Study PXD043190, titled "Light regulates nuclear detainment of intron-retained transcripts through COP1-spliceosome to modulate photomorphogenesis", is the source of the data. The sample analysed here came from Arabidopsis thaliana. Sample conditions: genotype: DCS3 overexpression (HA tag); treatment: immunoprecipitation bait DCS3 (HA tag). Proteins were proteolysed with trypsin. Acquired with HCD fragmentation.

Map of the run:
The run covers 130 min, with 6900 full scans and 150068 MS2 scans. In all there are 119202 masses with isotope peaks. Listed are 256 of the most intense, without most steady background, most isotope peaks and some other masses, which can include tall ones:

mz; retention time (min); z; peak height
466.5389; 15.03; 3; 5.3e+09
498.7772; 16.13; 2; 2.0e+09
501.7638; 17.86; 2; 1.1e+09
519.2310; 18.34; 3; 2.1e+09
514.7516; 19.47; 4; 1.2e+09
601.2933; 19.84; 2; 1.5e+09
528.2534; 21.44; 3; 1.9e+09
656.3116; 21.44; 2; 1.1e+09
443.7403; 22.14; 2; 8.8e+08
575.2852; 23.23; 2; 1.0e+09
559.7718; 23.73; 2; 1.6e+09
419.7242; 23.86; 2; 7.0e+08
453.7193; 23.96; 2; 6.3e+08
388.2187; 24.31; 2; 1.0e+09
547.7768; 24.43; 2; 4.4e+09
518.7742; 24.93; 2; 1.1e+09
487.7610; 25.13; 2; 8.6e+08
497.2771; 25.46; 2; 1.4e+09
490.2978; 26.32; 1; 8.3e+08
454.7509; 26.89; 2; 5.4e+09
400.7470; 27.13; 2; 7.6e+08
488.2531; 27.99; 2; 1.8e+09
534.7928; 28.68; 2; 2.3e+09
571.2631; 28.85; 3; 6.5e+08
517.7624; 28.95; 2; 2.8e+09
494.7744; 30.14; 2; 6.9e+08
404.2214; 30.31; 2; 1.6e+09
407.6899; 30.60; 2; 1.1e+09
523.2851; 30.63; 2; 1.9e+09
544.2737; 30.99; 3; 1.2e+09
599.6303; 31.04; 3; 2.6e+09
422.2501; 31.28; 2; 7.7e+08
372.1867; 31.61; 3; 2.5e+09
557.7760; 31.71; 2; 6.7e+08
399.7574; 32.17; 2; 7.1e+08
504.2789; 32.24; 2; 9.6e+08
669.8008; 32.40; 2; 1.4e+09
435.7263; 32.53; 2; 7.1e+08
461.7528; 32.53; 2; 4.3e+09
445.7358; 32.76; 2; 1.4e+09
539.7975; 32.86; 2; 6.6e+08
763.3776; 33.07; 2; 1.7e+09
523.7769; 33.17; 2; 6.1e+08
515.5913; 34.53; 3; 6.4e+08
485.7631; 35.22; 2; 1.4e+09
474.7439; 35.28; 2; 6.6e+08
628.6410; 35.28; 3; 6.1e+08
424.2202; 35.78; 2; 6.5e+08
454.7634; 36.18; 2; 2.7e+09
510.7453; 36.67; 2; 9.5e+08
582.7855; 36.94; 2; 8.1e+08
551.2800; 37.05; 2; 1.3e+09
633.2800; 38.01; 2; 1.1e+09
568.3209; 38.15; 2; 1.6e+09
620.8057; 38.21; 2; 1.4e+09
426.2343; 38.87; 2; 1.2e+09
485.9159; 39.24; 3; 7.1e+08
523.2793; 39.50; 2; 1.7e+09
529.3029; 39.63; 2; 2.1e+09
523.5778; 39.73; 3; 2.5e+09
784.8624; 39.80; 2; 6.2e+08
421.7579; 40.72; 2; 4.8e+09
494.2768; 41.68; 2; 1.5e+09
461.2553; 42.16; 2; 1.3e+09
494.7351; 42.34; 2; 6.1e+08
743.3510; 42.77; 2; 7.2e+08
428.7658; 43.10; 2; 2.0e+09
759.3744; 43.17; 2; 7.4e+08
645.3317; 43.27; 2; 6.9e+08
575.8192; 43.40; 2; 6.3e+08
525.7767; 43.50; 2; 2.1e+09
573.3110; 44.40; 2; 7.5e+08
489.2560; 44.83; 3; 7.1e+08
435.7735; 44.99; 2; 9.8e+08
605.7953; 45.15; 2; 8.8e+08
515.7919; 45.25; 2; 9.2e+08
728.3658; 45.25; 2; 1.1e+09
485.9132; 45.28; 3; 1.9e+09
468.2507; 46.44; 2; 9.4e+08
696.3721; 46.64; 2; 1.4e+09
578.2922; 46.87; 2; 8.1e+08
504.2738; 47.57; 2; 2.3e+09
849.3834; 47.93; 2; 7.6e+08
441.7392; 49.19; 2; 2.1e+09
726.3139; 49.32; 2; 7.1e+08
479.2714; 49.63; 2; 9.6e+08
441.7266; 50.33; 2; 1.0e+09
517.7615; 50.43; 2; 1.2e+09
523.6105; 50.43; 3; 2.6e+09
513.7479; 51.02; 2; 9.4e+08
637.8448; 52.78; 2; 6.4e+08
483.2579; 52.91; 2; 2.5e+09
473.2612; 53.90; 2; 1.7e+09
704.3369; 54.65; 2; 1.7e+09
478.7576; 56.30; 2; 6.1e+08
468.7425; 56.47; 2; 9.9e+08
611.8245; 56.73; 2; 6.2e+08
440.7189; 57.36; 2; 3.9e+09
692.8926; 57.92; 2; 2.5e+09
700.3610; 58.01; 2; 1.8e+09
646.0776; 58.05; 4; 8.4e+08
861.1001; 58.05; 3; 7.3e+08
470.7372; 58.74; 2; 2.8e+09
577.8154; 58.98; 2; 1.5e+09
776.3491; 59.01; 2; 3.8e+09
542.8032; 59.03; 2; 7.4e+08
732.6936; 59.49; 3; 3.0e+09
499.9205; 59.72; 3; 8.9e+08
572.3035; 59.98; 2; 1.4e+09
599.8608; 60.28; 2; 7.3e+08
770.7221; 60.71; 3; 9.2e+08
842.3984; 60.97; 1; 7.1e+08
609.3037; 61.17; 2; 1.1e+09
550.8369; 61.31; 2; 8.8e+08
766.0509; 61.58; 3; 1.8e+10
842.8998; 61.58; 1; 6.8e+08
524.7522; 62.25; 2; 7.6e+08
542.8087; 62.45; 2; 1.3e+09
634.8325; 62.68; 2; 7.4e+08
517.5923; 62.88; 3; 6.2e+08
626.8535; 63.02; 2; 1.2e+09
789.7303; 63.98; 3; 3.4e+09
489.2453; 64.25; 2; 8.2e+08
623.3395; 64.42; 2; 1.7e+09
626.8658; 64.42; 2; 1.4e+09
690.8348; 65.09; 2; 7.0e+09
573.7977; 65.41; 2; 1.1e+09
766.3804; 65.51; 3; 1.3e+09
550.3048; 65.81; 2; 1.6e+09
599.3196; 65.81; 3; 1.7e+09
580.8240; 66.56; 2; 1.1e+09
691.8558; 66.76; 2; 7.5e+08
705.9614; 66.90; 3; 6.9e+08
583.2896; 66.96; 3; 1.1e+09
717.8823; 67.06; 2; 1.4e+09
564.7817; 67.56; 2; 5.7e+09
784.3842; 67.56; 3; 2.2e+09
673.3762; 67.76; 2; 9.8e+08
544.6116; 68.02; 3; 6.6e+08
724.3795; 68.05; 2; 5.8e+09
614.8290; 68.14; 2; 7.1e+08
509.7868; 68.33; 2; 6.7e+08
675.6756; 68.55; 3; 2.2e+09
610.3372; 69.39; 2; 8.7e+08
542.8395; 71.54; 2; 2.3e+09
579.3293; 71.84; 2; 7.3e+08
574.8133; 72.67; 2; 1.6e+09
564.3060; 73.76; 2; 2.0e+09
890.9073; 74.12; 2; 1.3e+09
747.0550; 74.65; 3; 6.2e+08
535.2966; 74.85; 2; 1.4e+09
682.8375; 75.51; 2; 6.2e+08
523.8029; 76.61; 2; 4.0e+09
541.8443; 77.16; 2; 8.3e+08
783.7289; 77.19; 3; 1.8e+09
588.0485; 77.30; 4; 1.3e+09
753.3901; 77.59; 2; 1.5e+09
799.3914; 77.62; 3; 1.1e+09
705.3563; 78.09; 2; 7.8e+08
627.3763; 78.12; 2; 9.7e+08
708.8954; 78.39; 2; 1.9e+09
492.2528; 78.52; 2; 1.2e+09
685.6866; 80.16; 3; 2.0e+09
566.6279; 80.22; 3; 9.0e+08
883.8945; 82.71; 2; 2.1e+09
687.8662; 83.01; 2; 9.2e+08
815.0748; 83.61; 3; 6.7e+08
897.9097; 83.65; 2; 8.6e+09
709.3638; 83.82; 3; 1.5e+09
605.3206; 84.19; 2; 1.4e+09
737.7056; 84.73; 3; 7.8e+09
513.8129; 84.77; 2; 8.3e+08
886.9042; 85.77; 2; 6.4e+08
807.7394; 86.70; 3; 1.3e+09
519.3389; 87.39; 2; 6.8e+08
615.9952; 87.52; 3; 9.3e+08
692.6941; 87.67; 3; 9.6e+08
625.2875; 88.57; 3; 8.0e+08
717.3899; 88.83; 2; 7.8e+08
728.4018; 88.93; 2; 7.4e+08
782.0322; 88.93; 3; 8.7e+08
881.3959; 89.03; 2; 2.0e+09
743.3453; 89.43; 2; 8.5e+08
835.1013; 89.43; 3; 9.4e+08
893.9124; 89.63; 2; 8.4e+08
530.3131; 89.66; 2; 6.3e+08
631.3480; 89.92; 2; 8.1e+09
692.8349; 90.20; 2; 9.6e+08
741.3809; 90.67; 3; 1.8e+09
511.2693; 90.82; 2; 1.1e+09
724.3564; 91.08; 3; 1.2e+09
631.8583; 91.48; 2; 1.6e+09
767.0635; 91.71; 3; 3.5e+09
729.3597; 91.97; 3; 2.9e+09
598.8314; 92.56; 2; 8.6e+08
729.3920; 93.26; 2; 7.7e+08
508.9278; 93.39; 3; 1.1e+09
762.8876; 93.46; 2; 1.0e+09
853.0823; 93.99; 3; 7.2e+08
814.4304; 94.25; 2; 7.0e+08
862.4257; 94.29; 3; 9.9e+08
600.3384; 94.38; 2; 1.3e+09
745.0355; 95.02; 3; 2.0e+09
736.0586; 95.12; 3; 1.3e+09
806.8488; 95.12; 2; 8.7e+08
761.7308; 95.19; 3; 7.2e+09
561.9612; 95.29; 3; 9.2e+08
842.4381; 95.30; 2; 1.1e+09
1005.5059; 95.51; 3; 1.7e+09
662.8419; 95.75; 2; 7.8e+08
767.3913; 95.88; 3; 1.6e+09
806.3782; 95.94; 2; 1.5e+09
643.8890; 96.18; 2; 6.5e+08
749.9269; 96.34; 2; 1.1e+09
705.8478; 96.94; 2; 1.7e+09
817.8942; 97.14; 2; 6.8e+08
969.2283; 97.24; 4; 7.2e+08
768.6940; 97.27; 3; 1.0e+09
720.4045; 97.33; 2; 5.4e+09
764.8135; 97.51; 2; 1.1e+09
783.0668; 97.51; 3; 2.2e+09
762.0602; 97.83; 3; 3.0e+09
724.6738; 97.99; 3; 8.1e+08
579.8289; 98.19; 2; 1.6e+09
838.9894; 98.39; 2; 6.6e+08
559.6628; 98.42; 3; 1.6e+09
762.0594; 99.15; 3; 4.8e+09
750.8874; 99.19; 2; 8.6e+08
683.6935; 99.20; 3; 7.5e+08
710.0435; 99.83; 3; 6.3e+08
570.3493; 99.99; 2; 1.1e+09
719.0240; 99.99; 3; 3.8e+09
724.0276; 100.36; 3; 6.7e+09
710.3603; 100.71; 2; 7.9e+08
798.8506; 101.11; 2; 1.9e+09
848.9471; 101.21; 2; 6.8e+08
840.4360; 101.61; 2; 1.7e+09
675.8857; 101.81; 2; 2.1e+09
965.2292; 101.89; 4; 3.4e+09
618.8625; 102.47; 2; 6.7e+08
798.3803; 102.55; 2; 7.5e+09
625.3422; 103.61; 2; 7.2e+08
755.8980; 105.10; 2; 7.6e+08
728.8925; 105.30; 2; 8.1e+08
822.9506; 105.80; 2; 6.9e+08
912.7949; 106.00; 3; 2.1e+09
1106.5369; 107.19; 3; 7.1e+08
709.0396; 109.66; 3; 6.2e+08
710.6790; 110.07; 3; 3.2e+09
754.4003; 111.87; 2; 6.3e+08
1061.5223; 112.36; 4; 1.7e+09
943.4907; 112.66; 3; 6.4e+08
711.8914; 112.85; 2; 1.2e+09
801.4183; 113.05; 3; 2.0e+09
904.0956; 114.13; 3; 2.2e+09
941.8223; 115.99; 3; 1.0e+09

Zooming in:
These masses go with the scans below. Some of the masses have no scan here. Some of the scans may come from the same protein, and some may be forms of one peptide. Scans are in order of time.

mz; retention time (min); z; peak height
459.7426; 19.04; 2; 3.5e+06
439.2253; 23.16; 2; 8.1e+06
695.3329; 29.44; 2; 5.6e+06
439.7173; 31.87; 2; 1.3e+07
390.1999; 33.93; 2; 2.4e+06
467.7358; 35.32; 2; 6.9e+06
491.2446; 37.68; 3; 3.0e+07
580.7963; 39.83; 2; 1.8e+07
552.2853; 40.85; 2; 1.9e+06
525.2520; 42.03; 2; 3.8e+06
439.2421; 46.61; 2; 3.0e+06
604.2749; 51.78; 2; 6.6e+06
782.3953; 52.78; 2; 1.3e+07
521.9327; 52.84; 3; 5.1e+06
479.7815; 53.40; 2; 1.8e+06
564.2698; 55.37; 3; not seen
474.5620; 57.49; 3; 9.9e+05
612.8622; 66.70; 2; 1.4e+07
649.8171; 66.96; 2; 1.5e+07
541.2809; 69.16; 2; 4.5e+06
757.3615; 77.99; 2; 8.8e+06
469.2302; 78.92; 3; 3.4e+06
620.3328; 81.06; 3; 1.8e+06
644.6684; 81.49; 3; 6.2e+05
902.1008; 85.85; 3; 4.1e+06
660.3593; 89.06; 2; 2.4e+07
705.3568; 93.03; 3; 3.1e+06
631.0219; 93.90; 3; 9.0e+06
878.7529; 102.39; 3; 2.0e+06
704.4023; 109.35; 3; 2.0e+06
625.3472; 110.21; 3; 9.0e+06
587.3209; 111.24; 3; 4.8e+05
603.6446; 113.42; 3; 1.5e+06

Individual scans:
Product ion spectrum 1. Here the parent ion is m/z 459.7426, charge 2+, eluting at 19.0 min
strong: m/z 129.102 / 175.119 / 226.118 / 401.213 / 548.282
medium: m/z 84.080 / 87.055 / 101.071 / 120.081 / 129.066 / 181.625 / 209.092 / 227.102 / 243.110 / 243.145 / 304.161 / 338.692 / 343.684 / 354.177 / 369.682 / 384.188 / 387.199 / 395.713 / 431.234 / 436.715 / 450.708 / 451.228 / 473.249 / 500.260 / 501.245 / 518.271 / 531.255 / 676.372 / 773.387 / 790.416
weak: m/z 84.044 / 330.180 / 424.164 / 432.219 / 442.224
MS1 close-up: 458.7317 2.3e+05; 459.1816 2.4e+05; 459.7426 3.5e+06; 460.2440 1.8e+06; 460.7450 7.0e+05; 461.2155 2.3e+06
Fragment matches:
84.044  imm. E-H2O
84.080  imm. K-NH3
87.055  imm. N
101.071  a2
120.081  imm. F
129.066  b2
175.119  y1
209.092  int PE-H2O
227.102  int PE
243.110  b3
243.145  int NK
304.161  y2
330.180  y5-NH3^2+
338.692  y5^2+
354.177  b4-NH3
384.188  y3-NH3
387.199  y6-NH3^2+
395.713  y6^2+
401.213  y3
431.234  y7^2+
451.228  p-NH3^2+
500.260  b5-H2O
501.245  b5-NH3
518.271  b5
531.255  y4-NH3
548.282  y4
676.372  y5
773.387  y6-NH3
790.416  y6
Leading candidate: GANKFPER (near certain)

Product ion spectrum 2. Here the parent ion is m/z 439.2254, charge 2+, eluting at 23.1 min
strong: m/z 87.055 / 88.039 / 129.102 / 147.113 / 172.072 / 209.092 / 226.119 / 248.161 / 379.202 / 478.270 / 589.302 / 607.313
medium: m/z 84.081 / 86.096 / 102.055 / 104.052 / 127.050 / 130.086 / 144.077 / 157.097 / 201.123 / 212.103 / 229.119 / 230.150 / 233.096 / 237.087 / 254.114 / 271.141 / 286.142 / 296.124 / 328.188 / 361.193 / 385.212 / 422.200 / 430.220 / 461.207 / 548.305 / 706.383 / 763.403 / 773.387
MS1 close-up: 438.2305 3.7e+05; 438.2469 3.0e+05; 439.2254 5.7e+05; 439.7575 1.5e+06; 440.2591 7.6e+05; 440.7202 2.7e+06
Fragment matches:
84.081  imm. K-NH3
87.055  a1
102.055  imm. E
104.052  imm. M
129.102  y1-H2O
130.086  y1-NH3
144.077  a2
147.113  y1
157.097  int GV
172.072  b2
201.123  int VE-CO
229.119  int VE
230.150  y2-H2O
233.096  int MT
248.161  y2
254.114  b3-NH3
271.141  b3
286.142  int GVE
328.188  int VEV
361.193  y3-H2O
379.202  y3
385.212  int GVEV
430.220  p-H2O^2+
461.207  int EVMT
478.270  y4
589.302  y5-H2O
607.313  y5
706.383  y6
763.403  y7
Leading candidate: NGVEVMTK (near certain)

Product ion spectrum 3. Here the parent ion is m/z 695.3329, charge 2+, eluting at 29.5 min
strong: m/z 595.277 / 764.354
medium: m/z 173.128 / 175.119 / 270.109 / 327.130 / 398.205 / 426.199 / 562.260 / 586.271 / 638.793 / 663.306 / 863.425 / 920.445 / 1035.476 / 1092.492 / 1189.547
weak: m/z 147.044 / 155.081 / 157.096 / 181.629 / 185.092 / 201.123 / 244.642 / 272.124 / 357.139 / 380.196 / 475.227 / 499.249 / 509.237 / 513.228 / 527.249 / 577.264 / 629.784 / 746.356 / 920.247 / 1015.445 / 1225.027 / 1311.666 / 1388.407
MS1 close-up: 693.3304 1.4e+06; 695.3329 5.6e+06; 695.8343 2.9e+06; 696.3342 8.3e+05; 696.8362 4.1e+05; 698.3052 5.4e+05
Fragment matches:
155.081  int PG
157.096  int GV
173.128  a2
175.119  y1
185.092  int SP
201.123  b2
270.109  int PGD
272.124  int DGV
327.130  int PGDG
357.139  int SPGD
426.199  int PGDGV
475.227  y5
499.249  a6
509.237  b6-H2O
527.249  b6
562.260  y6
586.271  y13-H2O^2+
595.277  y13^2+
629.784  y14-H2O^2+
638.793  y14^2+
663.306  y7
764.354  y8
863.425  y9
920.445  y10
1035.476  y11
1092.492  y12
1189.547  y13
Leading candidate: ISPGDGVTTSGAGDR (near certain)

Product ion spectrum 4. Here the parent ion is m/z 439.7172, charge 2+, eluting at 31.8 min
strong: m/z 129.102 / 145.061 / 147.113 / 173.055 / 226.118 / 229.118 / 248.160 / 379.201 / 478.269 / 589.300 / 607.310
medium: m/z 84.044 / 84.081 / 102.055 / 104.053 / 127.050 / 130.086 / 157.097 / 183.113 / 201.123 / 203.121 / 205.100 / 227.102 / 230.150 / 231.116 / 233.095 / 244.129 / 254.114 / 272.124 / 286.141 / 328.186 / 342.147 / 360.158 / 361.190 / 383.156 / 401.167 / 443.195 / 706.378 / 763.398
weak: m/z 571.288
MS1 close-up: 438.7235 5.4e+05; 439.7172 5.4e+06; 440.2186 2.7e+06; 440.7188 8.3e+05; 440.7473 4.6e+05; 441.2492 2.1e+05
Compared with scan 2, the neutral mass is about 0.98 Da heavier. Recurring here: that scan's y1, y2, y3, y4, y5, y6 and y7. Shifted by that mass: scan 2's b2 to 173.055, b3 to 272.124.
Fragment matches:
84.044  imm. E-H2O
84.081  imm. K-NH3
102.055  imm. E
104.053  imm. M
129.102  y1-H2O
130.086  y1-NH3
145.061  a2
147.113  y1
157.097  int GV
173.055  b2
201.123  int VE-CO
203.121  int VM-CO
205.100  int MT-CO
229.118  int VE
230.150  y2-H2O
231.116  int VM
233.095  int MT
244.129  a3
248.160  y2
254.114  b3-H2O
272.124  b3
286.141  int GVE
328.186  int VEV
342.147  int EVM-H2O
360.158  int EVM
361.190  y3-H2O
379.201  y3
383.156  b4-H2O
401.167  b4
478.269  y4
589.300  y5-H2O
607.310  y5
706.378  y6
763.398  y7
Leading candidate: N(+0.98)GVEVMTK (near certain)

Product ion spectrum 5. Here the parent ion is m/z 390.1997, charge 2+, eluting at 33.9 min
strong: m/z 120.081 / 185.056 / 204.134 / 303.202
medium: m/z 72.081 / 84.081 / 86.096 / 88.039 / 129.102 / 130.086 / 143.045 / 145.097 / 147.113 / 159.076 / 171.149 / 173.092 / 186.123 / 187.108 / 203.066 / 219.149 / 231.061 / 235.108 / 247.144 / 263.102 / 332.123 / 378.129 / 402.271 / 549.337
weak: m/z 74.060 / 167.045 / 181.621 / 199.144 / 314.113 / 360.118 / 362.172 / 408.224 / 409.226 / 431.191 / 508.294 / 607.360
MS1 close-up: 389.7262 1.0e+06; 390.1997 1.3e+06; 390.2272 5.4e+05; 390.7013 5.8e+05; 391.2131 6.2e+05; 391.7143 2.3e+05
Fragment matches:
72.081  imm. V
84.081  imm. K-NH3
88.039  a1
120.081  imm. F
129.102  y1-H2O
130.086  y1-NH3
147.113  y1
171.149  int VV-CO
186.123  y2-H2O
187.108  y2-NH3
199.144  int VV
203.066  a2
204.134  y2
219.149  int FV-CO
231.061  b2
235.108  int DF-CO
247.144  int FV
263.102  int DF
303.202  y3
360.118  b3-H2O
362.172  int DFV
378.129  b3
402.271  y4
549.337  y5
Leading candidate: DDFVVGK (near certain)

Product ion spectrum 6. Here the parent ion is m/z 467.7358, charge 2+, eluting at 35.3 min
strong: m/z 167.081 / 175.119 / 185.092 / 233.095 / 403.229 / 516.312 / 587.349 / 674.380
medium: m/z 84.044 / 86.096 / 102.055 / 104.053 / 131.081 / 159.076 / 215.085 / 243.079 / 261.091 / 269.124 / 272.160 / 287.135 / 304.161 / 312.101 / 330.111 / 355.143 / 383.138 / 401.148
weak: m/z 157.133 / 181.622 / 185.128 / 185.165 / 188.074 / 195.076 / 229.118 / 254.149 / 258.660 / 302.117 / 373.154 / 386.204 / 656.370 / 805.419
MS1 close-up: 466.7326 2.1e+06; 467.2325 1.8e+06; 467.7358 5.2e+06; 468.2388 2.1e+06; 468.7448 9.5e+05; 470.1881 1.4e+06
Fragment matches:
84.044  imm. E-H2O
86.096  imm. L/I
102.055  a1
104.053  imm. M
131.081  int SA-CO
157.133  int AL-CO
159.076  int SA
175.119  y1
185.128  int AL
229.118  int VE
233.095  a2
243.079  b2-H2O
254.149  int SAL-H2O
258.660  y4^2+
261.091  b2
272.160  int SAL
287.135  y2-NH3
304.161  y2
330.111  b3-H2O
386.204  y3-NH3
401.148  b4-H2O
403.229  y3
516.312  y4
587.349  y5
656.370  y6-H2O
674.380  y6
805.419  y7
Leading candidate: EMSALVER (near certain)

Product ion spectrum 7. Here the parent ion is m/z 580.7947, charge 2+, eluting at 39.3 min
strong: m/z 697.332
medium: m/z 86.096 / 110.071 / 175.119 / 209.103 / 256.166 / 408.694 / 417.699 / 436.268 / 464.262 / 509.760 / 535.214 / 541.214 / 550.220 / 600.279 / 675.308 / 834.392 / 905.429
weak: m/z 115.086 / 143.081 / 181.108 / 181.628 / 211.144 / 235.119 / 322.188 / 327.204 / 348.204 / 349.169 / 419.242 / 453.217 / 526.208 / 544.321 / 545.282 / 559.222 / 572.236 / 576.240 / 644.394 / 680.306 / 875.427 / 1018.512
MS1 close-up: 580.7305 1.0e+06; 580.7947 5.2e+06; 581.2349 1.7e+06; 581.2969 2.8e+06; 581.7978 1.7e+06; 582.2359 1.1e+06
Fragment matches:
86.096  imm. L/I
110.071  imm. H
115.086  a2
143.081  b2
175.119  y1
181.108  int AH-CO
209.103  int AH
235.119  int HP
256.166  b3
322.188  int LAH
327.204  b4
349.169  y5^2+
408.694  y6-H2O^2+
417.699  y6^2+
419.242  int LAHP
436.268  a5
453.217  y7^2+
464.262  b5
509.760  y8^2+
545.282  y9^2+
600.279  y4
680.306  y5-NH3
697.332  y5
834.392  y6
905.429  y7
1018.512  y8
Leading candidate: AALAHPYFDR (near certain)

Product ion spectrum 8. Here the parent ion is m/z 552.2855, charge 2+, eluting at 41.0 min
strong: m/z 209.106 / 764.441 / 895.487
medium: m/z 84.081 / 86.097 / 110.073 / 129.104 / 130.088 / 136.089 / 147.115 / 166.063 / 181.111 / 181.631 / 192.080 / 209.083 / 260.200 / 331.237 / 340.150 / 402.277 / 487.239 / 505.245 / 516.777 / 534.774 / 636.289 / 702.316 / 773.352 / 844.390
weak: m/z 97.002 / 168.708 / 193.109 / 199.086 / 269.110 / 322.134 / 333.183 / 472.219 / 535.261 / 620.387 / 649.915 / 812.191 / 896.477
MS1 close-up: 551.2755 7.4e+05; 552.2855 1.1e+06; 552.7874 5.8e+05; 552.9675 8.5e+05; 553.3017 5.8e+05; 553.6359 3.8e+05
Fragment matches:
84.081  imm. K-NH3
86.097  imm. L/I
110.073  imm. H
129.104  y1-H2O
130.088  y1-NH3
147.115  y1
181.111  a2
209.106  b2
260.200  y2
269.110  int HM
322.134  b3-H2O
331.237  y3
340.150  b3
402.277  y4
516.777  y10^2+
620.387  y6
702.316  b7
764.441  y8
773.352  b8
844.390  b9
895.487  y9
Leading candidate: AHMGSFAAALK (near certain)

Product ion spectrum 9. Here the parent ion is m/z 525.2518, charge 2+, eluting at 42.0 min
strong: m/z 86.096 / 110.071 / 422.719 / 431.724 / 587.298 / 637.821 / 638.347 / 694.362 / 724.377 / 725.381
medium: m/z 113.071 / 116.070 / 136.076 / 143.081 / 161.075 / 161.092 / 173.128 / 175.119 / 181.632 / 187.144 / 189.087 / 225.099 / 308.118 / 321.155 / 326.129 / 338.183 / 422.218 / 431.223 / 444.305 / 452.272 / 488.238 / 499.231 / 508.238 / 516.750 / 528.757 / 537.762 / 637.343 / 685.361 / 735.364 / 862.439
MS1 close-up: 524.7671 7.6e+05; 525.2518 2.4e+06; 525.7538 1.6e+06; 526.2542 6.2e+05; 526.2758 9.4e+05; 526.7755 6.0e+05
Fragment matches:
86.096  imm. L/I
110.071  imm. H
136.076  imm. Y
161.075  a2
175.119  y1
308.118  b3-H2O
321.155  y2-NH3
326.129  b3
338.183  y2
422.218  y6-H2O^2+
431.223  y6^2+
637.343  y4
724.377  y5
Leading candidate: GMHSWLYR (near certain)

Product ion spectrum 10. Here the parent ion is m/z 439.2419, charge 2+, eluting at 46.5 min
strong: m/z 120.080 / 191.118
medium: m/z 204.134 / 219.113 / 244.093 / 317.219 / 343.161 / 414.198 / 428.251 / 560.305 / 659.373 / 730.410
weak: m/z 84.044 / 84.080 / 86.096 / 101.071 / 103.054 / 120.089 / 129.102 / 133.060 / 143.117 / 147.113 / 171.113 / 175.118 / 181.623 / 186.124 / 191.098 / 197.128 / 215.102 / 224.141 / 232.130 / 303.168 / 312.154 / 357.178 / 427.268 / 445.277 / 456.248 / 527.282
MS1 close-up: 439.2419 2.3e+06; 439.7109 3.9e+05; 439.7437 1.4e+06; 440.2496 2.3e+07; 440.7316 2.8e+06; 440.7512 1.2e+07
Fragment matches:
84.044  imm. Q-NH3
84.080  imm. K-NH3
86.096  imm. L/I
101.071  imm. Q
120.080  imm. F
129.102  y1-H2O
143.117  int AV-CO
147.113  y1
171.113  int AV
186.124  y2-H2O
191.118  a2
204.134  y2
215.102  int VD
219.113  b2
244.093  int DQ
317.219  y3
343.161  int VDQ
357.178  int DQI
414.198  int AVDQ
427.268  y4-H2O
428.251  y4-NH3
445.277  y4
456.248  int VDQI
560.305  y5
659.373  y6
730.410  y7
Leading candidate: FAVDQIGK (near certain)

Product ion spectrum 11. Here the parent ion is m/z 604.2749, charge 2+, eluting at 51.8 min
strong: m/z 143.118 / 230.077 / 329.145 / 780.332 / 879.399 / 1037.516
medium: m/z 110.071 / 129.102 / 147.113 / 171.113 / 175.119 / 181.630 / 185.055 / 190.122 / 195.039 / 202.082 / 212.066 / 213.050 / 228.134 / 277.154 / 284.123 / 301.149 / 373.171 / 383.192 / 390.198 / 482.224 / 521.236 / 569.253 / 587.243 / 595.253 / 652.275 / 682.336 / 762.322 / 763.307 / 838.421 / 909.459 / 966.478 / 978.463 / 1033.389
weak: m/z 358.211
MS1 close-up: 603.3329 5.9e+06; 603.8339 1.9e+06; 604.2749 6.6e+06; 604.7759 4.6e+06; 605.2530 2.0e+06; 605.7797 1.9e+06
Fragment matches:
129.102  y1-H2O
147.113  y1
202.082  a2
212.066  b2-H2O
213.050  b2-NH3
228.134  int VQ
230.077  b2
301.149  a3
329.145  b3
373.171  y3-NH3
390.198  y3
521.236  y4
652.275  y5
762.322  y6-H2O
763.307  y6-NH3
780.332  y6
879.399  y7
978.463  y8
Leading candidate: DNVVQMMNEK (near certain)
Apparently also in the isolation window: AVAGAGVLSGYDK [z=2] - b2 171.113, y4 482.224, y5 569.253, y6 682.336, y8 838.421, y9 909.459, y10 966.478, y11 1037.516

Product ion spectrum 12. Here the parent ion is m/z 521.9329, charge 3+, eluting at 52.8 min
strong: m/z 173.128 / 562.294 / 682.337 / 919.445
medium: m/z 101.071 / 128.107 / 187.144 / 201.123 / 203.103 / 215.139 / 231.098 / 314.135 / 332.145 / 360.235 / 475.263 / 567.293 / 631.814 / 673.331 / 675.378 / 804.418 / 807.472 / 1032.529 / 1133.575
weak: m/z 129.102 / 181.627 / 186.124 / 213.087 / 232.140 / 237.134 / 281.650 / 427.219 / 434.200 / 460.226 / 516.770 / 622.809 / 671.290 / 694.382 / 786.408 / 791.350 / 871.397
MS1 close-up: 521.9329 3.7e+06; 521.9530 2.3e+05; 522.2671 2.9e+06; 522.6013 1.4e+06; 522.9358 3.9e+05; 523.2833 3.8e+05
Fragment matches:
129.102  y1-H2O
173.128  a2
187.144  int TI-CO
201.123  b2
203.103  int TE-CO
213.087  int TE-H2O
215.139  int TI
231.098  int TE
281.650  y5^2+
314.135  int TET-H2O
332.145  int TET
360.235  y3
460.226  y8^2+
475.263  y4
516.770  y9^2+
562.294  y5
567.293  y10^2+
622.809  y11-H2O^2+
631.814  y11^2+
673.331  y12-H2O^2+
675.378  y6
682.337  y12^2+
786.408  y7-H2O
804.418  y7
871.397  b8-H2O
919.445  y8
1032.529  y9
1133.575  y10
Leading candidate: TVTETIDEISDGRK (near certain)

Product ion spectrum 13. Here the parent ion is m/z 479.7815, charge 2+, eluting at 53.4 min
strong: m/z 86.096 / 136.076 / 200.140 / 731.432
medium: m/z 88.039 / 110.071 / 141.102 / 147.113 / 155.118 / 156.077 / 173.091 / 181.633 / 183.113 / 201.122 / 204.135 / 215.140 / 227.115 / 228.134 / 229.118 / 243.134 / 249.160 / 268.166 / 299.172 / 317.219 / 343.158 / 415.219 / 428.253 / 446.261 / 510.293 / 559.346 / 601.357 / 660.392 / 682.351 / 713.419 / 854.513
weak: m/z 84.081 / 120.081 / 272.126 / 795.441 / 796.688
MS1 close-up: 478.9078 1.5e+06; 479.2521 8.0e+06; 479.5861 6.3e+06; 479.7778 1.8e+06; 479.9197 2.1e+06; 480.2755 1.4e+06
Fragment matches:
84.081  imm. K-NH3
86.096  imm. L/I
147.113  y1
173.091  int AT
200.140  a2
204.135  y2
215.140  int TI
228.134  b2
243.134  int IE
299.172  b3
317.219  y3
415.219  int ATIE
428.253  y4-H2O
446.261  y4
559.346  y5
660.392  y6
713.419  y7-H2O
731.432  y7
Leading candidate: NIATIELGK (near certain)

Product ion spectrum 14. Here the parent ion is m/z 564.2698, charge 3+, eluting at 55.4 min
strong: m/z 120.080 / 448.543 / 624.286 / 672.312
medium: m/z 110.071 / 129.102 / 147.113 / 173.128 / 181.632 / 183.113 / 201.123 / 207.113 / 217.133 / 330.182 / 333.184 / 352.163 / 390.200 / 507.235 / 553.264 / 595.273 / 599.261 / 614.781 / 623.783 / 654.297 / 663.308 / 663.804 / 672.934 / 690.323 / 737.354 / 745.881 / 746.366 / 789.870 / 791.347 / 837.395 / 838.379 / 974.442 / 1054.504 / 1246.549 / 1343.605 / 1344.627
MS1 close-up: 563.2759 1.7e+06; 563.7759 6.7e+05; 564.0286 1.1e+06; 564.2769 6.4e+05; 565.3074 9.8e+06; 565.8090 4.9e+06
Fragment matches:
110.071  imm. H
120.080  imm. F
129.102  y1-H2O
147.113  y1
173.128  a2
183.113  b2-H2O
201.123  b2
330.182  b3-H2O
390.200  y4
448.543  y13^3+
507.235  int PGGGTH
553.264  y5
595.273  y11^2+
614.781  y12-H2O^2+
623.783  y12^2+
624.286  y12^2+ isotope
663.308  y13-H2O^2+
663.804  y13-NH3^2+
672.312  y13^2+
690.323  y6
837.395  y7
974.442  y8
1246.549  y12
1343.605  y13
Leading candidate: ISFPGGGTHFHYGADK (near certain)

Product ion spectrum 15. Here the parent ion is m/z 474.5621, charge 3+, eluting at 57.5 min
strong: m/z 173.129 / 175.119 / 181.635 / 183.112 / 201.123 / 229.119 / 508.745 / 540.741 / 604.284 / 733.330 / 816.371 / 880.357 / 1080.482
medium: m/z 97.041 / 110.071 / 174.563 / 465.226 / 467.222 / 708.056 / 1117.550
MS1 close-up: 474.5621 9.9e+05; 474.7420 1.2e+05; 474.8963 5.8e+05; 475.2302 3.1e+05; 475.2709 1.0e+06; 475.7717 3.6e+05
Fragment matches:
110.071  imm. H
175.119  y1
201.123  a2
229.119  b2
467.222  y3
508.745  y8-CH4SO^2+
540.741  y8^2+
604.284  y4
733.330  y5
880.357  y6
1080.482  y8
Leading candidate: LDLSLM(+15.99)EHYER (near certain)

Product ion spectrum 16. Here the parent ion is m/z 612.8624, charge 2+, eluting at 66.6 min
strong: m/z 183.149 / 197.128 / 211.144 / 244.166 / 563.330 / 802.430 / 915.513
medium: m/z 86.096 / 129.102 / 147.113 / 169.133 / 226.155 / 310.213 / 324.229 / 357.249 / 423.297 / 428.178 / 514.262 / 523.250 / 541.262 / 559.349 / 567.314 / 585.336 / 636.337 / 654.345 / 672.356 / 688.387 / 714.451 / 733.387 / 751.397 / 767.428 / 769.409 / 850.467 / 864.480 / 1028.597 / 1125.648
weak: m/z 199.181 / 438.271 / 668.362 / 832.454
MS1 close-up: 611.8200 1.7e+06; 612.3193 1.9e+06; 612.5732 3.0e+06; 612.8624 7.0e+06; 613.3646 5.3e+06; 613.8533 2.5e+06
Fragment matches:
86.096  imm. L/I
129.102  y1-H2O
147.113  y1
169.133  a2
183.149  int PI-CO
197.128  b2
211.144  int PI
226.155  y2-H2O
244.166  y2
310.213  b3
324.229  int PII
357.249  y3
423.297  b4
438.271  int PIIN
559.349  y5
563.330  y10^2+
567.314  int PIINE
668.362  int PIINET
688.387  y6
767.428  b7
802.430  y7
850.467  b8-H2O
915.513  y8
1028.597  y9
1125.648  y10
Leading candidate: VPIINETTIPK (near certain)

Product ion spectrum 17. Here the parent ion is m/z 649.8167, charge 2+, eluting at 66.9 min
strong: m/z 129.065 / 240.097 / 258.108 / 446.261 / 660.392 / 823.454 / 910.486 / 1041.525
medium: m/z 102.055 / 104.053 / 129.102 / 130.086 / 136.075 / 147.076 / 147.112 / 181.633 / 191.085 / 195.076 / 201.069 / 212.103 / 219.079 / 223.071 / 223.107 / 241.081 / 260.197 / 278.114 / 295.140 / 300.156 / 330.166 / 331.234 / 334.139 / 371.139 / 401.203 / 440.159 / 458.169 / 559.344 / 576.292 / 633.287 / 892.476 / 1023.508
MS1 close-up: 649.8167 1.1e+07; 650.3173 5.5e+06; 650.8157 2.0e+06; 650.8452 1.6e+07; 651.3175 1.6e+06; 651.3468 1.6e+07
Fragment matches:
102.055  a1
104.053  imm. M
129.102  y1-H2O
130.086  y1-NH3
136.075  imm. Y
147.112  y1
191.085  int MS-CO
201.069  int MS-H2O
219.079  int MS
240.097  b2-H2O
241.081  b2-NH3
258.108  b2
260.197  y2
300.156  int IDA
330.166  int TID
331.234  y3
371.139  b3-H2O
401.203  int TIDA
446.261  y4
458.169  b4-H2O
559.344  y5
576.292  y10-H2O^2+
660.392  y6
823.454  y7
892.476  y8-H2O
910.486  y8
1023.508  y9-H2O
1041.525  y9
Leading candidate: EQMSYTIDALK (near certain)

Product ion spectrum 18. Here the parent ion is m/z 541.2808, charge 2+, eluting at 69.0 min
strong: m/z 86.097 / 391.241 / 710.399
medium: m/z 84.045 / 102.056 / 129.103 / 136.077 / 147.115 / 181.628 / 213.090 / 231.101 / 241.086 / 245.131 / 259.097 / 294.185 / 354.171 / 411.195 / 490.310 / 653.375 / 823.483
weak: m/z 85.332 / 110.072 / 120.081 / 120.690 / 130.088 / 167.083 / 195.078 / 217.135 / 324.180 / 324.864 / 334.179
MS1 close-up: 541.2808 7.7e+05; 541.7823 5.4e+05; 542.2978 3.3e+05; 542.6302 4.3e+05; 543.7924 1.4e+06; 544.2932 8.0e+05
Fragment matches:
84.045  imm. E-H2O
86.097  imm. L/I
102.056  a1
120.081  imm. F
129.103  y1-H2O
130.088  y1-NH3
136.077  imm. Y
147.115  y1
217.135  int PF-CO
231.101  a2
241.086  b2-H2O
245.131  int PF
259.097  b2
294.185  y2
334.179  int LGY
354.171  b3-H2O
391.241  y3
411.195  b4-H2O
490.310  y4
653.375  y5
710.399  y6
823.483  y7
Leading candidate: EELGYVPFK (near certain)

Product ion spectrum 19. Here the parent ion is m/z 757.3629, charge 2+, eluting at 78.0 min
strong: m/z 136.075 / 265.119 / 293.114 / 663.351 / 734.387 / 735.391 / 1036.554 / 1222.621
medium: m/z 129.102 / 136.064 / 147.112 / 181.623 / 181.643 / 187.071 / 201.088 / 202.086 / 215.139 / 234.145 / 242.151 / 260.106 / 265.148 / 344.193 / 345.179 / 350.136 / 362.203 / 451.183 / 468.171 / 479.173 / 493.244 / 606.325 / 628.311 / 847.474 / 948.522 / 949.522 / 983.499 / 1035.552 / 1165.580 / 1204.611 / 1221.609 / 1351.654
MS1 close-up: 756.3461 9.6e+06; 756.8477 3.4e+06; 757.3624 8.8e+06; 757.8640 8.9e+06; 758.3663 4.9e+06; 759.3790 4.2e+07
Fragment matches:
129.102  y1-H2O
136.075  imm. Y
147.112  y1
187.071  int EG
215.139  int TL
234.145  y2
242.151  int LAG
260.106  int MQ
265.119  a2
293.114  b2
344.193  y3-H2O
345.179  y3-NH3
350.136  b3
362.203  y3
451.183  a4
479.173  b4
493.244  y4
606.325  y5
663.351  y6
734.387  y7
847.474  y8
948.522  y9
1035.552  y10
1221.609  y12
Leading candidate: YEGESTLAGLMQSK (near certain)

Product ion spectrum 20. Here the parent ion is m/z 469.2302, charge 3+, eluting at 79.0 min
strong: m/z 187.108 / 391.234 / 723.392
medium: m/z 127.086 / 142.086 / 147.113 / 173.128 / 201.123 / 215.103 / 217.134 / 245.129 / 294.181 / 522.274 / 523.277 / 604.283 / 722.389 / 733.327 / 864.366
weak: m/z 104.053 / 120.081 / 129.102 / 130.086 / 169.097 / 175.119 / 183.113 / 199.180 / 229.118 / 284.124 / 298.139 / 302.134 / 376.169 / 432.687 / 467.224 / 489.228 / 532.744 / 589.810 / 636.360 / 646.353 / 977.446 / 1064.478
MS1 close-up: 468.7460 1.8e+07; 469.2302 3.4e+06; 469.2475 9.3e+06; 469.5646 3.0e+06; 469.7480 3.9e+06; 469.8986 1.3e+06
Against scan 15, the neutral mass is about 16.00 Da lighter. Recurring here: scan 15's b2, y1, y3, y4 and y5. Shifted by that mass, divided by the ion's charge: scan 15's y6 to 864.366, y8 to 1064.478, y8^2+ to 532.744.
Fragment matches:
104.053  imm. M
175.119  y1
201.123  a2
229.118  b2
432.687  y6^2+
467.224  y3
489.228  y7^2+
532.744  y8^2+
604.283  y4
733.327  y5
864.366  y6
977.446  y7
1064.478  y8
Leading candidate: LDLSLMEHYER (very likely)

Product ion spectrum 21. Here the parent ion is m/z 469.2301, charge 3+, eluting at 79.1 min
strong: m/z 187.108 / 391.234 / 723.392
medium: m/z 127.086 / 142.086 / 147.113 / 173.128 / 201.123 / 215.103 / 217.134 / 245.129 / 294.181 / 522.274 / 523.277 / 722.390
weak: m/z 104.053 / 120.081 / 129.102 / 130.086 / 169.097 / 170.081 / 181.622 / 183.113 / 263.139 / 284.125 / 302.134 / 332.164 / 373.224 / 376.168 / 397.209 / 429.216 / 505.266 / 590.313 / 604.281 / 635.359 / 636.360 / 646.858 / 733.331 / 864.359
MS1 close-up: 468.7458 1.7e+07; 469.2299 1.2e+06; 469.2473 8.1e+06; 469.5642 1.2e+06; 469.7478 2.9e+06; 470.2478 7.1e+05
The same precursor as scan 20 and at about the same time. Recurring here: that scan's y4, y5 and y6.
Fragment matches:
104.053  imm. M
201.123  a2
604.281  y4
733.331  y5
864.359  y6
Leading candidate: LDLSLMEHYER (very likely)

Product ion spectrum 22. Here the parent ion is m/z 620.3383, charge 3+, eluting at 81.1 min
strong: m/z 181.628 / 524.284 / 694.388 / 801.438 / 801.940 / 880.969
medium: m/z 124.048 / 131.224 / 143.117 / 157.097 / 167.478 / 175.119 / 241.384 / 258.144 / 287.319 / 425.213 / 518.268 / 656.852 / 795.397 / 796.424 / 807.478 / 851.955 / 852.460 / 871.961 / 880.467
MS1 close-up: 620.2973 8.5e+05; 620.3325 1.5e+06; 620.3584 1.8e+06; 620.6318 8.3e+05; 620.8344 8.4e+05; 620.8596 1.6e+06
Fragment matches:
157.097  b2
175.119  y1
258.144  b3
425.213  y3
524.284  y4
694.388  y6
801.438  y14^2+
801.940  y14^2+ isotope
807.478  y7
851.955  y15^2+
852.460  y15^2+ isotope
871.961  y16-NH3^2+
880.467  y16^2+
880.969  y16^2+ isotope
Leading candidate: VGTPERPLSDLGLVSYR (near certain)

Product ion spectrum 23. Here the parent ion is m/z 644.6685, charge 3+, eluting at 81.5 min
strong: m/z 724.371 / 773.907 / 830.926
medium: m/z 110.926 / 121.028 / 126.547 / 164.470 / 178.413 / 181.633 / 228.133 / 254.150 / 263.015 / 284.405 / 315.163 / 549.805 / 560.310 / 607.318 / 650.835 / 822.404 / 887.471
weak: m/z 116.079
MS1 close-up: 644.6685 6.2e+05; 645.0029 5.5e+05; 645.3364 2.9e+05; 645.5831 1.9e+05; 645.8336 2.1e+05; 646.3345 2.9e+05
Fragment matches:
228.133  int IN
254.150  b3-H2O
549.805  y10^2+
560.310  y5
607.318  y11^2+
650.835  y12^2+
724.371  y13^2+
773.907  y14^2+
822.404  y15-NH3^2+
830.926  y15^2+
887.471  y16^2+
Leading candidate: ASINVFSDGIRPDNALSR (very likely)

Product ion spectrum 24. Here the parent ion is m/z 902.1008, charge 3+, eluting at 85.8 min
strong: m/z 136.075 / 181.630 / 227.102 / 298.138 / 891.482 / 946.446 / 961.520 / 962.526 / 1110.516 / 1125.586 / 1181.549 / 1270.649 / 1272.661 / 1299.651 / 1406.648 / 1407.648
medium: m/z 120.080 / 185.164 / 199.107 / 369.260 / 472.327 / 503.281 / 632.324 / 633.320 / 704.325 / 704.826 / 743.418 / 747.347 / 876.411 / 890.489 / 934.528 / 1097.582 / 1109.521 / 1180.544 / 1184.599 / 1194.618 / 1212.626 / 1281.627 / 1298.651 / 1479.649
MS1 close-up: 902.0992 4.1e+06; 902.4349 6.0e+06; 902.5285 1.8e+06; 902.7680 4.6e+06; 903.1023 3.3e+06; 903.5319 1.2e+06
Fragment matches:
120.080  imm. F
136.075  imm. Y
185.164  a2
298.138  int PEA
369.260  b3
503.281  y4
632.324  y5
743.418  b7
747.347  y6
890.489  b8
946.446  y8
961.520  b9
1180.544  y10
1270.649  a12
1281.627  b12-NH3
1298.651  b12
1406.648  y12
1407.648  y12 isotope
Leading candidate: VLRPGGYFAYSSPEAYAQDEENLK (very likely)

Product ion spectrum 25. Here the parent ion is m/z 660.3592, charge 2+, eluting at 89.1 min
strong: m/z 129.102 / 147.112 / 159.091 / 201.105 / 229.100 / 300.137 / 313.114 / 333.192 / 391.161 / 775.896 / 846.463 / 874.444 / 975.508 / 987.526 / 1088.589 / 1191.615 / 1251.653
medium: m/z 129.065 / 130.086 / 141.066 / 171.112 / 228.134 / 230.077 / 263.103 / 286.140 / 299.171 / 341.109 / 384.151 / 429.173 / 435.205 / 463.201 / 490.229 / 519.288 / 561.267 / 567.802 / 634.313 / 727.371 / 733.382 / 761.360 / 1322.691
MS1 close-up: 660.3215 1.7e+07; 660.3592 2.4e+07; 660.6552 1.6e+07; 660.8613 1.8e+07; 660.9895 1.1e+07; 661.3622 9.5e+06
Fragment matches:
129.102  y1-H2O
130.086  y1-NH3
147.112  y1
159.091  imm. W
333.192  y2
567.802  y8^2+
761.360  b6
874.444  b7
987.526  b8
1191.615  y9
Leading candidate: KGPEYWLLWK (near certain)

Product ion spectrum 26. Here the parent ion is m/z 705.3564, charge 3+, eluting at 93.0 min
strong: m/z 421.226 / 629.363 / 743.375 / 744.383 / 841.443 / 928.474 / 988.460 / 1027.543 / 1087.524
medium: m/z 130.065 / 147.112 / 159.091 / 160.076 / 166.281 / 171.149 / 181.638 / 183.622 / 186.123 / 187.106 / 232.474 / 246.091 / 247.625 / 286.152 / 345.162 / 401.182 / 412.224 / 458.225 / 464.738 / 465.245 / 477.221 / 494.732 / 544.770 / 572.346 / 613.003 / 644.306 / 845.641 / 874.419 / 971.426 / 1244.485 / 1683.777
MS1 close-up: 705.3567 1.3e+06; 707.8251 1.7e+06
Fragment matches:
147.112  y1
159.091  imm. W
246.091  int MN
345.162  int VMN
401.182  int DVW
412.224  y8-H2O^2+
421.226  y8^2+
458.225  b4
464.738  y9^2+
494.732  b8^2+
572.346  y5
629.363  y6
644.306  b5
743.375  b6
744.383  y7
841.443  y8
874.419  b7
928.474  y9
971.426  b8-NH3
988.460  b8
1027.543  y10
1087.524  b9
Leading candidate: DKDVWVMNVVSPDGPNTLK (near certain)

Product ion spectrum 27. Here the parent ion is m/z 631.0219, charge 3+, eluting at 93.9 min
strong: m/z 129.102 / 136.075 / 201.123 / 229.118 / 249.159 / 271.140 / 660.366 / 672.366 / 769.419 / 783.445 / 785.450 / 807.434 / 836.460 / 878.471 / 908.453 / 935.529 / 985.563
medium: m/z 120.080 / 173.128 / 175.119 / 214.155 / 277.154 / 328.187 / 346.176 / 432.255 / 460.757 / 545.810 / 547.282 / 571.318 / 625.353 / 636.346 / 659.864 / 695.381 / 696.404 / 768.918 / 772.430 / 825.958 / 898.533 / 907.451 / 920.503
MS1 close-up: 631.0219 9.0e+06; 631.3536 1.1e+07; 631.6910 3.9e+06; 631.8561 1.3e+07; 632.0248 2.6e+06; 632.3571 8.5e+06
Fragment matches:
120.080  imm. F
175.119  y1
214.155  a2
460.757  y8^2+
545.810  y10^2+
625.353  p-NH3^3+
659.864  y12^2+
695.381  y13^2+
768.918  y14^2+
769.419  y14^2+ isotope
783.445  y7
920.503  y8
Leading candidate: QLLFALDGLHSTGIIHR (near certain)

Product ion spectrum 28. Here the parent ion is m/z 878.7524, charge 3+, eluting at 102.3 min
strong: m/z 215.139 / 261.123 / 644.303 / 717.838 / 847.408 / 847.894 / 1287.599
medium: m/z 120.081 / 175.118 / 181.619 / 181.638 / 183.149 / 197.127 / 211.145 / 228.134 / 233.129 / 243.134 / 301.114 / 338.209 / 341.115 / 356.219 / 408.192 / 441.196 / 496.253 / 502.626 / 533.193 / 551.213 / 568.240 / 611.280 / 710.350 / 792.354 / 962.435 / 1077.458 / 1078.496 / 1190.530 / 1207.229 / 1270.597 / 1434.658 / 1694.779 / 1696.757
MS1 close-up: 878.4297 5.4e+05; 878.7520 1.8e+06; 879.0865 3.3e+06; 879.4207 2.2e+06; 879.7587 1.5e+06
Fragment matches:
120.081  imm. F
175.118  y1
183.149  int LP-CO
211.145  int LP
215.139  a2
228.134  int LN
233.129  int PY-CO
243.134  b2
261.123  int PY
301.114  int GNE
338.209  b3-H2O
356.219  b3
408.192  y3-NH3
441.196  int PLDD
496.253  y4
611.280  y5
644.303  y11^2+
710.350  y6
717.838  y12^2+
847.408  y7
847.894  y14^2+
962.435  y8
1077.458  y9
1190.530  y10
1287.599  y11
1434.658  y12
1694.779  y14
Leading candidate: EILNGNEGLPYFPLDDHVDAYSR (near certain)

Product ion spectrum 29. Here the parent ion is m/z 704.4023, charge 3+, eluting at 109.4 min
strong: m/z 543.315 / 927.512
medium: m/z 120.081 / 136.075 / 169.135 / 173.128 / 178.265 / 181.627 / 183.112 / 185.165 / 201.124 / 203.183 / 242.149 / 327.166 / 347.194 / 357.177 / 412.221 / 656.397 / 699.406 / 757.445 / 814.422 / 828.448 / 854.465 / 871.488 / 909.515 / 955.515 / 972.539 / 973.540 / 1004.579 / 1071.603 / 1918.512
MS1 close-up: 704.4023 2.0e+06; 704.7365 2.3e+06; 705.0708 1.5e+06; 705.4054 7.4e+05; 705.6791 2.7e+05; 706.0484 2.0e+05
Fragment matches:
173.128  a2
183.112  b2-H2O
201.124  b2
242.149  int LQ
327.166  b4-H2O
347.194  y3
357.177  int QEV
543.315  y5
656.397  y6
699.406  b7
757.445  y7
828.448  b8
854.465  y8-NH3
871.488  y8
909.515  b9-H2O
927.512  b9
955.515  y9-NH3
972.539  y9
973.540  y9 isotope
1071.603  y10
Leading candidate: LSSGLLQEVIVTNTLPVAEK (near certain)

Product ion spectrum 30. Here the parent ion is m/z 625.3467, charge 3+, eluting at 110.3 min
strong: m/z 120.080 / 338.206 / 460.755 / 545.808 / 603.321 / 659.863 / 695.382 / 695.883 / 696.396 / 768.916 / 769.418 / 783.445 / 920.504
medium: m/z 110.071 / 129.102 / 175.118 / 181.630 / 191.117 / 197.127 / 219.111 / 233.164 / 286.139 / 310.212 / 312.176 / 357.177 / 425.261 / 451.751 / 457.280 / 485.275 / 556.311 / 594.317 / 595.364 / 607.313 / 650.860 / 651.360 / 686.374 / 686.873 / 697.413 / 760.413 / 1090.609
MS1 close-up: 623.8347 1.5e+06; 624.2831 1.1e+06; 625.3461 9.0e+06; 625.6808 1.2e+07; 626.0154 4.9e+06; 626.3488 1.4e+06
Compared with scan 27, the neutral mass is about 17.03 Da lighter. The peaks in common include scan 27's y1, y7, y8, y8^2+, y10^2+, y12^2+, y13^2+ and y14^2+.
Fragment matches:
110.071  imm. H
120.080  imm. F
175.118  y1
191.117  int FA-CO
197.127  a2
219.111  int FA
286.139  int LDG
310.212  a3
312.176  y2
338.206  b3
357.177  int ALDG
425.261  y3
451.751  y8-H2O^2+
457.280  a4
460.755  y8^2+
485.275  b4
545.808  y10^2+
556.311  b5
594.317  y11-H2O^2+
595.364  y5
603.321  y11^2+
650.860  y12-H2O^2+
651.360  y12-H2O^2+ isotope
659.863  y12^2+
686.374  y13-H2O^2+
686.873  y13-NH3^2+
695.382  y13^2+
695.883  y13^2+ isotope
768.916  y14^2+
769.418  y14^2+ isotope
783.445  y7
920.504  y8
1090.609  y10
Leading candidate: (-17.03)-QLLFALDGLHSTGIIHR (near certain)

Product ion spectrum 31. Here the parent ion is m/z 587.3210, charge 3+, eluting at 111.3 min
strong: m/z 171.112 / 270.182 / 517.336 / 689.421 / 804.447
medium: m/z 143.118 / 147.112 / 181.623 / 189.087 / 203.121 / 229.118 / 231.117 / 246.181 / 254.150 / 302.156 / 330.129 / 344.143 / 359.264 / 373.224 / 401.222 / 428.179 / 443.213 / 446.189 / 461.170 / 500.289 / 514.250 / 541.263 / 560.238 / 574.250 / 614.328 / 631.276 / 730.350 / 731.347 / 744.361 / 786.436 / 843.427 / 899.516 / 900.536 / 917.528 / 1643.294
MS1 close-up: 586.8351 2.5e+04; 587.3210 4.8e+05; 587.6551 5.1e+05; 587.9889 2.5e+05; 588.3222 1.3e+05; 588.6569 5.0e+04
Fragment matches:
143.118  a2
147.112  y1
171.112  b2
203.121  int VM-CO
229.118  int DI
231.117  int VM
246.181  y2
270.182  b3
302.156  int AVM
330.129  int VDD
344.143  int DDI
359.264  y3
373.224  a4
401.222  b4
443.213  int VDDI
461.170  int MVDD
500.289  b5
517.336  y5
689.421  y7
730.350  b7
786.436  y8-H2O
804.447  y8
843.427  b8
899.516  y9-H2O
917.528  y9
Leading candidate: VAVMVDDIIDTAGTIVK (near certain)

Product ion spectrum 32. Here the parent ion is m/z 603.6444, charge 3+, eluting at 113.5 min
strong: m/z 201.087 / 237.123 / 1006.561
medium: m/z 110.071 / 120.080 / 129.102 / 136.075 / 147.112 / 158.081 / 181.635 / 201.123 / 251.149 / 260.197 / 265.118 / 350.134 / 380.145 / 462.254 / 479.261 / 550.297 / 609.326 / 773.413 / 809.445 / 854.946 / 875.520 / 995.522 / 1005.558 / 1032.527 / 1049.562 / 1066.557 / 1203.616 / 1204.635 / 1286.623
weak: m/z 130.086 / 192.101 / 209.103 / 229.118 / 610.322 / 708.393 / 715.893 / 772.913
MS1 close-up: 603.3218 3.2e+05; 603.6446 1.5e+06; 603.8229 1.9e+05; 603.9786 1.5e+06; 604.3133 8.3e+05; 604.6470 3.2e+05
Fragment matches:
110.071  imm. H
120.080  imm. F
129.102  y1-H2O
130.086  y1-NH3
136.075  imm. Y
147.112  y1
201.123  int SI
209.103  int HA
229.118  int DL
237.123  a2
251.149  int LH
260.197  y2
265.118  b2
350.134  int FSD
380.145  b3
462.254  y4
479.261  int DLLH
609.326  y5
772.913  y13^2+
809.445  y7
995.522  y8
1066.557  y9
1203.616  y10
Leading candidate: TYDLLHAWSIFSDIK (near certain)

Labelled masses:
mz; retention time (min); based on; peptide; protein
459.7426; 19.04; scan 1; GANKFPER; PIP1-3 (or a close relative)
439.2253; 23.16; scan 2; NGVEVMTK; RPI3
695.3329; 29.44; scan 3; ISPGDGVTTSGAGDR; TSN2
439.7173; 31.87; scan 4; N(+0.98)GVEVMTK; RPI3
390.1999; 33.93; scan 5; DDFVVGK; STN7
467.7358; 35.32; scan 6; EMSALVER; At1g04430 (or a close relative)
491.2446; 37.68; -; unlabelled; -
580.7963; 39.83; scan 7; AALAHPYFDR; STN7
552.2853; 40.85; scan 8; AHMGSFAAALK; At1g04430
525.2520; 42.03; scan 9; GMHSWLYR; MPPalpha1
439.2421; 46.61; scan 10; FAVDQIGK; RPI3
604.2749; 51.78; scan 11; DNVVQMMNEK; F13G24.260
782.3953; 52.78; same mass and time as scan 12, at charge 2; TVTETIDEISDGRK; STN7
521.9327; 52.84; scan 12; TVTETIDEISDGRK; STN7
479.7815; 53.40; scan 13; NIATIELGK; HAM1
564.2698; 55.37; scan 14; ISFPGGGTHFHYGADK; At1g04430
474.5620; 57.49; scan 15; LDLSLM(+15.99)EHYER; At1g04430 (or a close relative)
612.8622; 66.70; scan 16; VPIINETTIPK; PRS2
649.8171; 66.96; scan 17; EQMSYTIDALK; MPPalpha1
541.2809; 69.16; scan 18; EELGYVPFK; 3-beta hydroxysteroid dehydrogenase/isomerase domain-containing protein (A0A178VWL8)
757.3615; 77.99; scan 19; YEGESTLAGLMQSK; STN7
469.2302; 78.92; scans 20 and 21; LDLSLMEHYER; At1g04430 (or a close relative)
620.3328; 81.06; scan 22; VGTPERPLSDLGLVSYR; HAM1
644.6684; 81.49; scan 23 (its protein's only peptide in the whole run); ASINVFSDGIRPDNALSR; Exportin-4 (A0A1I9LPW2) (rests on one peptide)
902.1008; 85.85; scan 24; VLRPGGYFAYSSPEAYAQDEENLK; At1g04430
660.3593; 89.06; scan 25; KGPEYWLLWK; STN7
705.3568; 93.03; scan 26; DKDVWVMNVVSPDGPNTLK; At1g04430
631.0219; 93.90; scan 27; QLLFALDGLHSTGIIHR; STN7
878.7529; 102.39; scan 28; EILNGNEGLPYFPLDDHVDAYSR; 3-beta hydroxysteroid dehydrogenase/isomerase domain-containing protein (A0A178VWL8)
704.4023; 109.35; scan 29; LSSGLLQEVIVTNTLPVAEK; PRS2
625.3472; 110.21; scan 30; (-17.03)-QLLFALDGLHSTGIIHR; STN7
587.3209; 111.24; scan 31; VAVMVDDIIDTAGTIVK; PRS2
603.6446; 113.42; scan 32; TYDLLHAWSIFSDIK; At1g04430

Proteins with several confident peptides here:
- Scans 2, 4 and 10: 2 peptides of Probable ribose-5-phosphate isomerase 3, chloroplastic (RPI3, Q9S726). These scans cover residues 76-83 and 269-276 of its 276 residues.
- Scans 5, 7, 12, 19, 25, 27 and 30: 6 peptides of Serine/threonine-protein kinase STN7, chloroplastic (STN7, Q9S713). These scans cover residues 132-138, 205-228, 262-278, 445-454 and 537-550 of its 562 residues.
- Scans 6, 8, 14, 15, 20, 21, 24, 26 and 32: 7 peptides of Probable methyltransferase PMT8 (At1g04430, Q940J9). These scans cover residues 110-120, 179-194, 306-329, 333-340, 468-497 and 521-535 of its 623 residues. 2 of the peptides could also come from a close relative.
- Scans 9 and 17: 2 peptides of Probable mitochondrial-processing peptidase subunit alpha-1, mitochondrial (MPPalpha1, Q9ZU25). These scans cover residues 157-167 and 349-356 of its 503 residues.
- Scans 13 and 22: 2 peptides of Histone acetyltransferase of the MYST family 1 (HAM1, Q9FLF7). These scans cover residues 173-181 and 341-357 of its 445 residues.
- Scans 16, 29 and 31: 3 peptides of Ribose-phosphate pyrophosphokinase 2, chloroplastic (PRS2, Q42583). These scans cover residues 62-72, 302-318 and 348-367 of its 400 residues.
- Scans 18 and 28: 2 peptides of 3-beta hydroxysteroid dehydrogenase/isomerase domain-containing protein (AXX17_At2g30100, A0A178VWL8). These scans cover residues 138-160 and 347-355 of its 480 residues.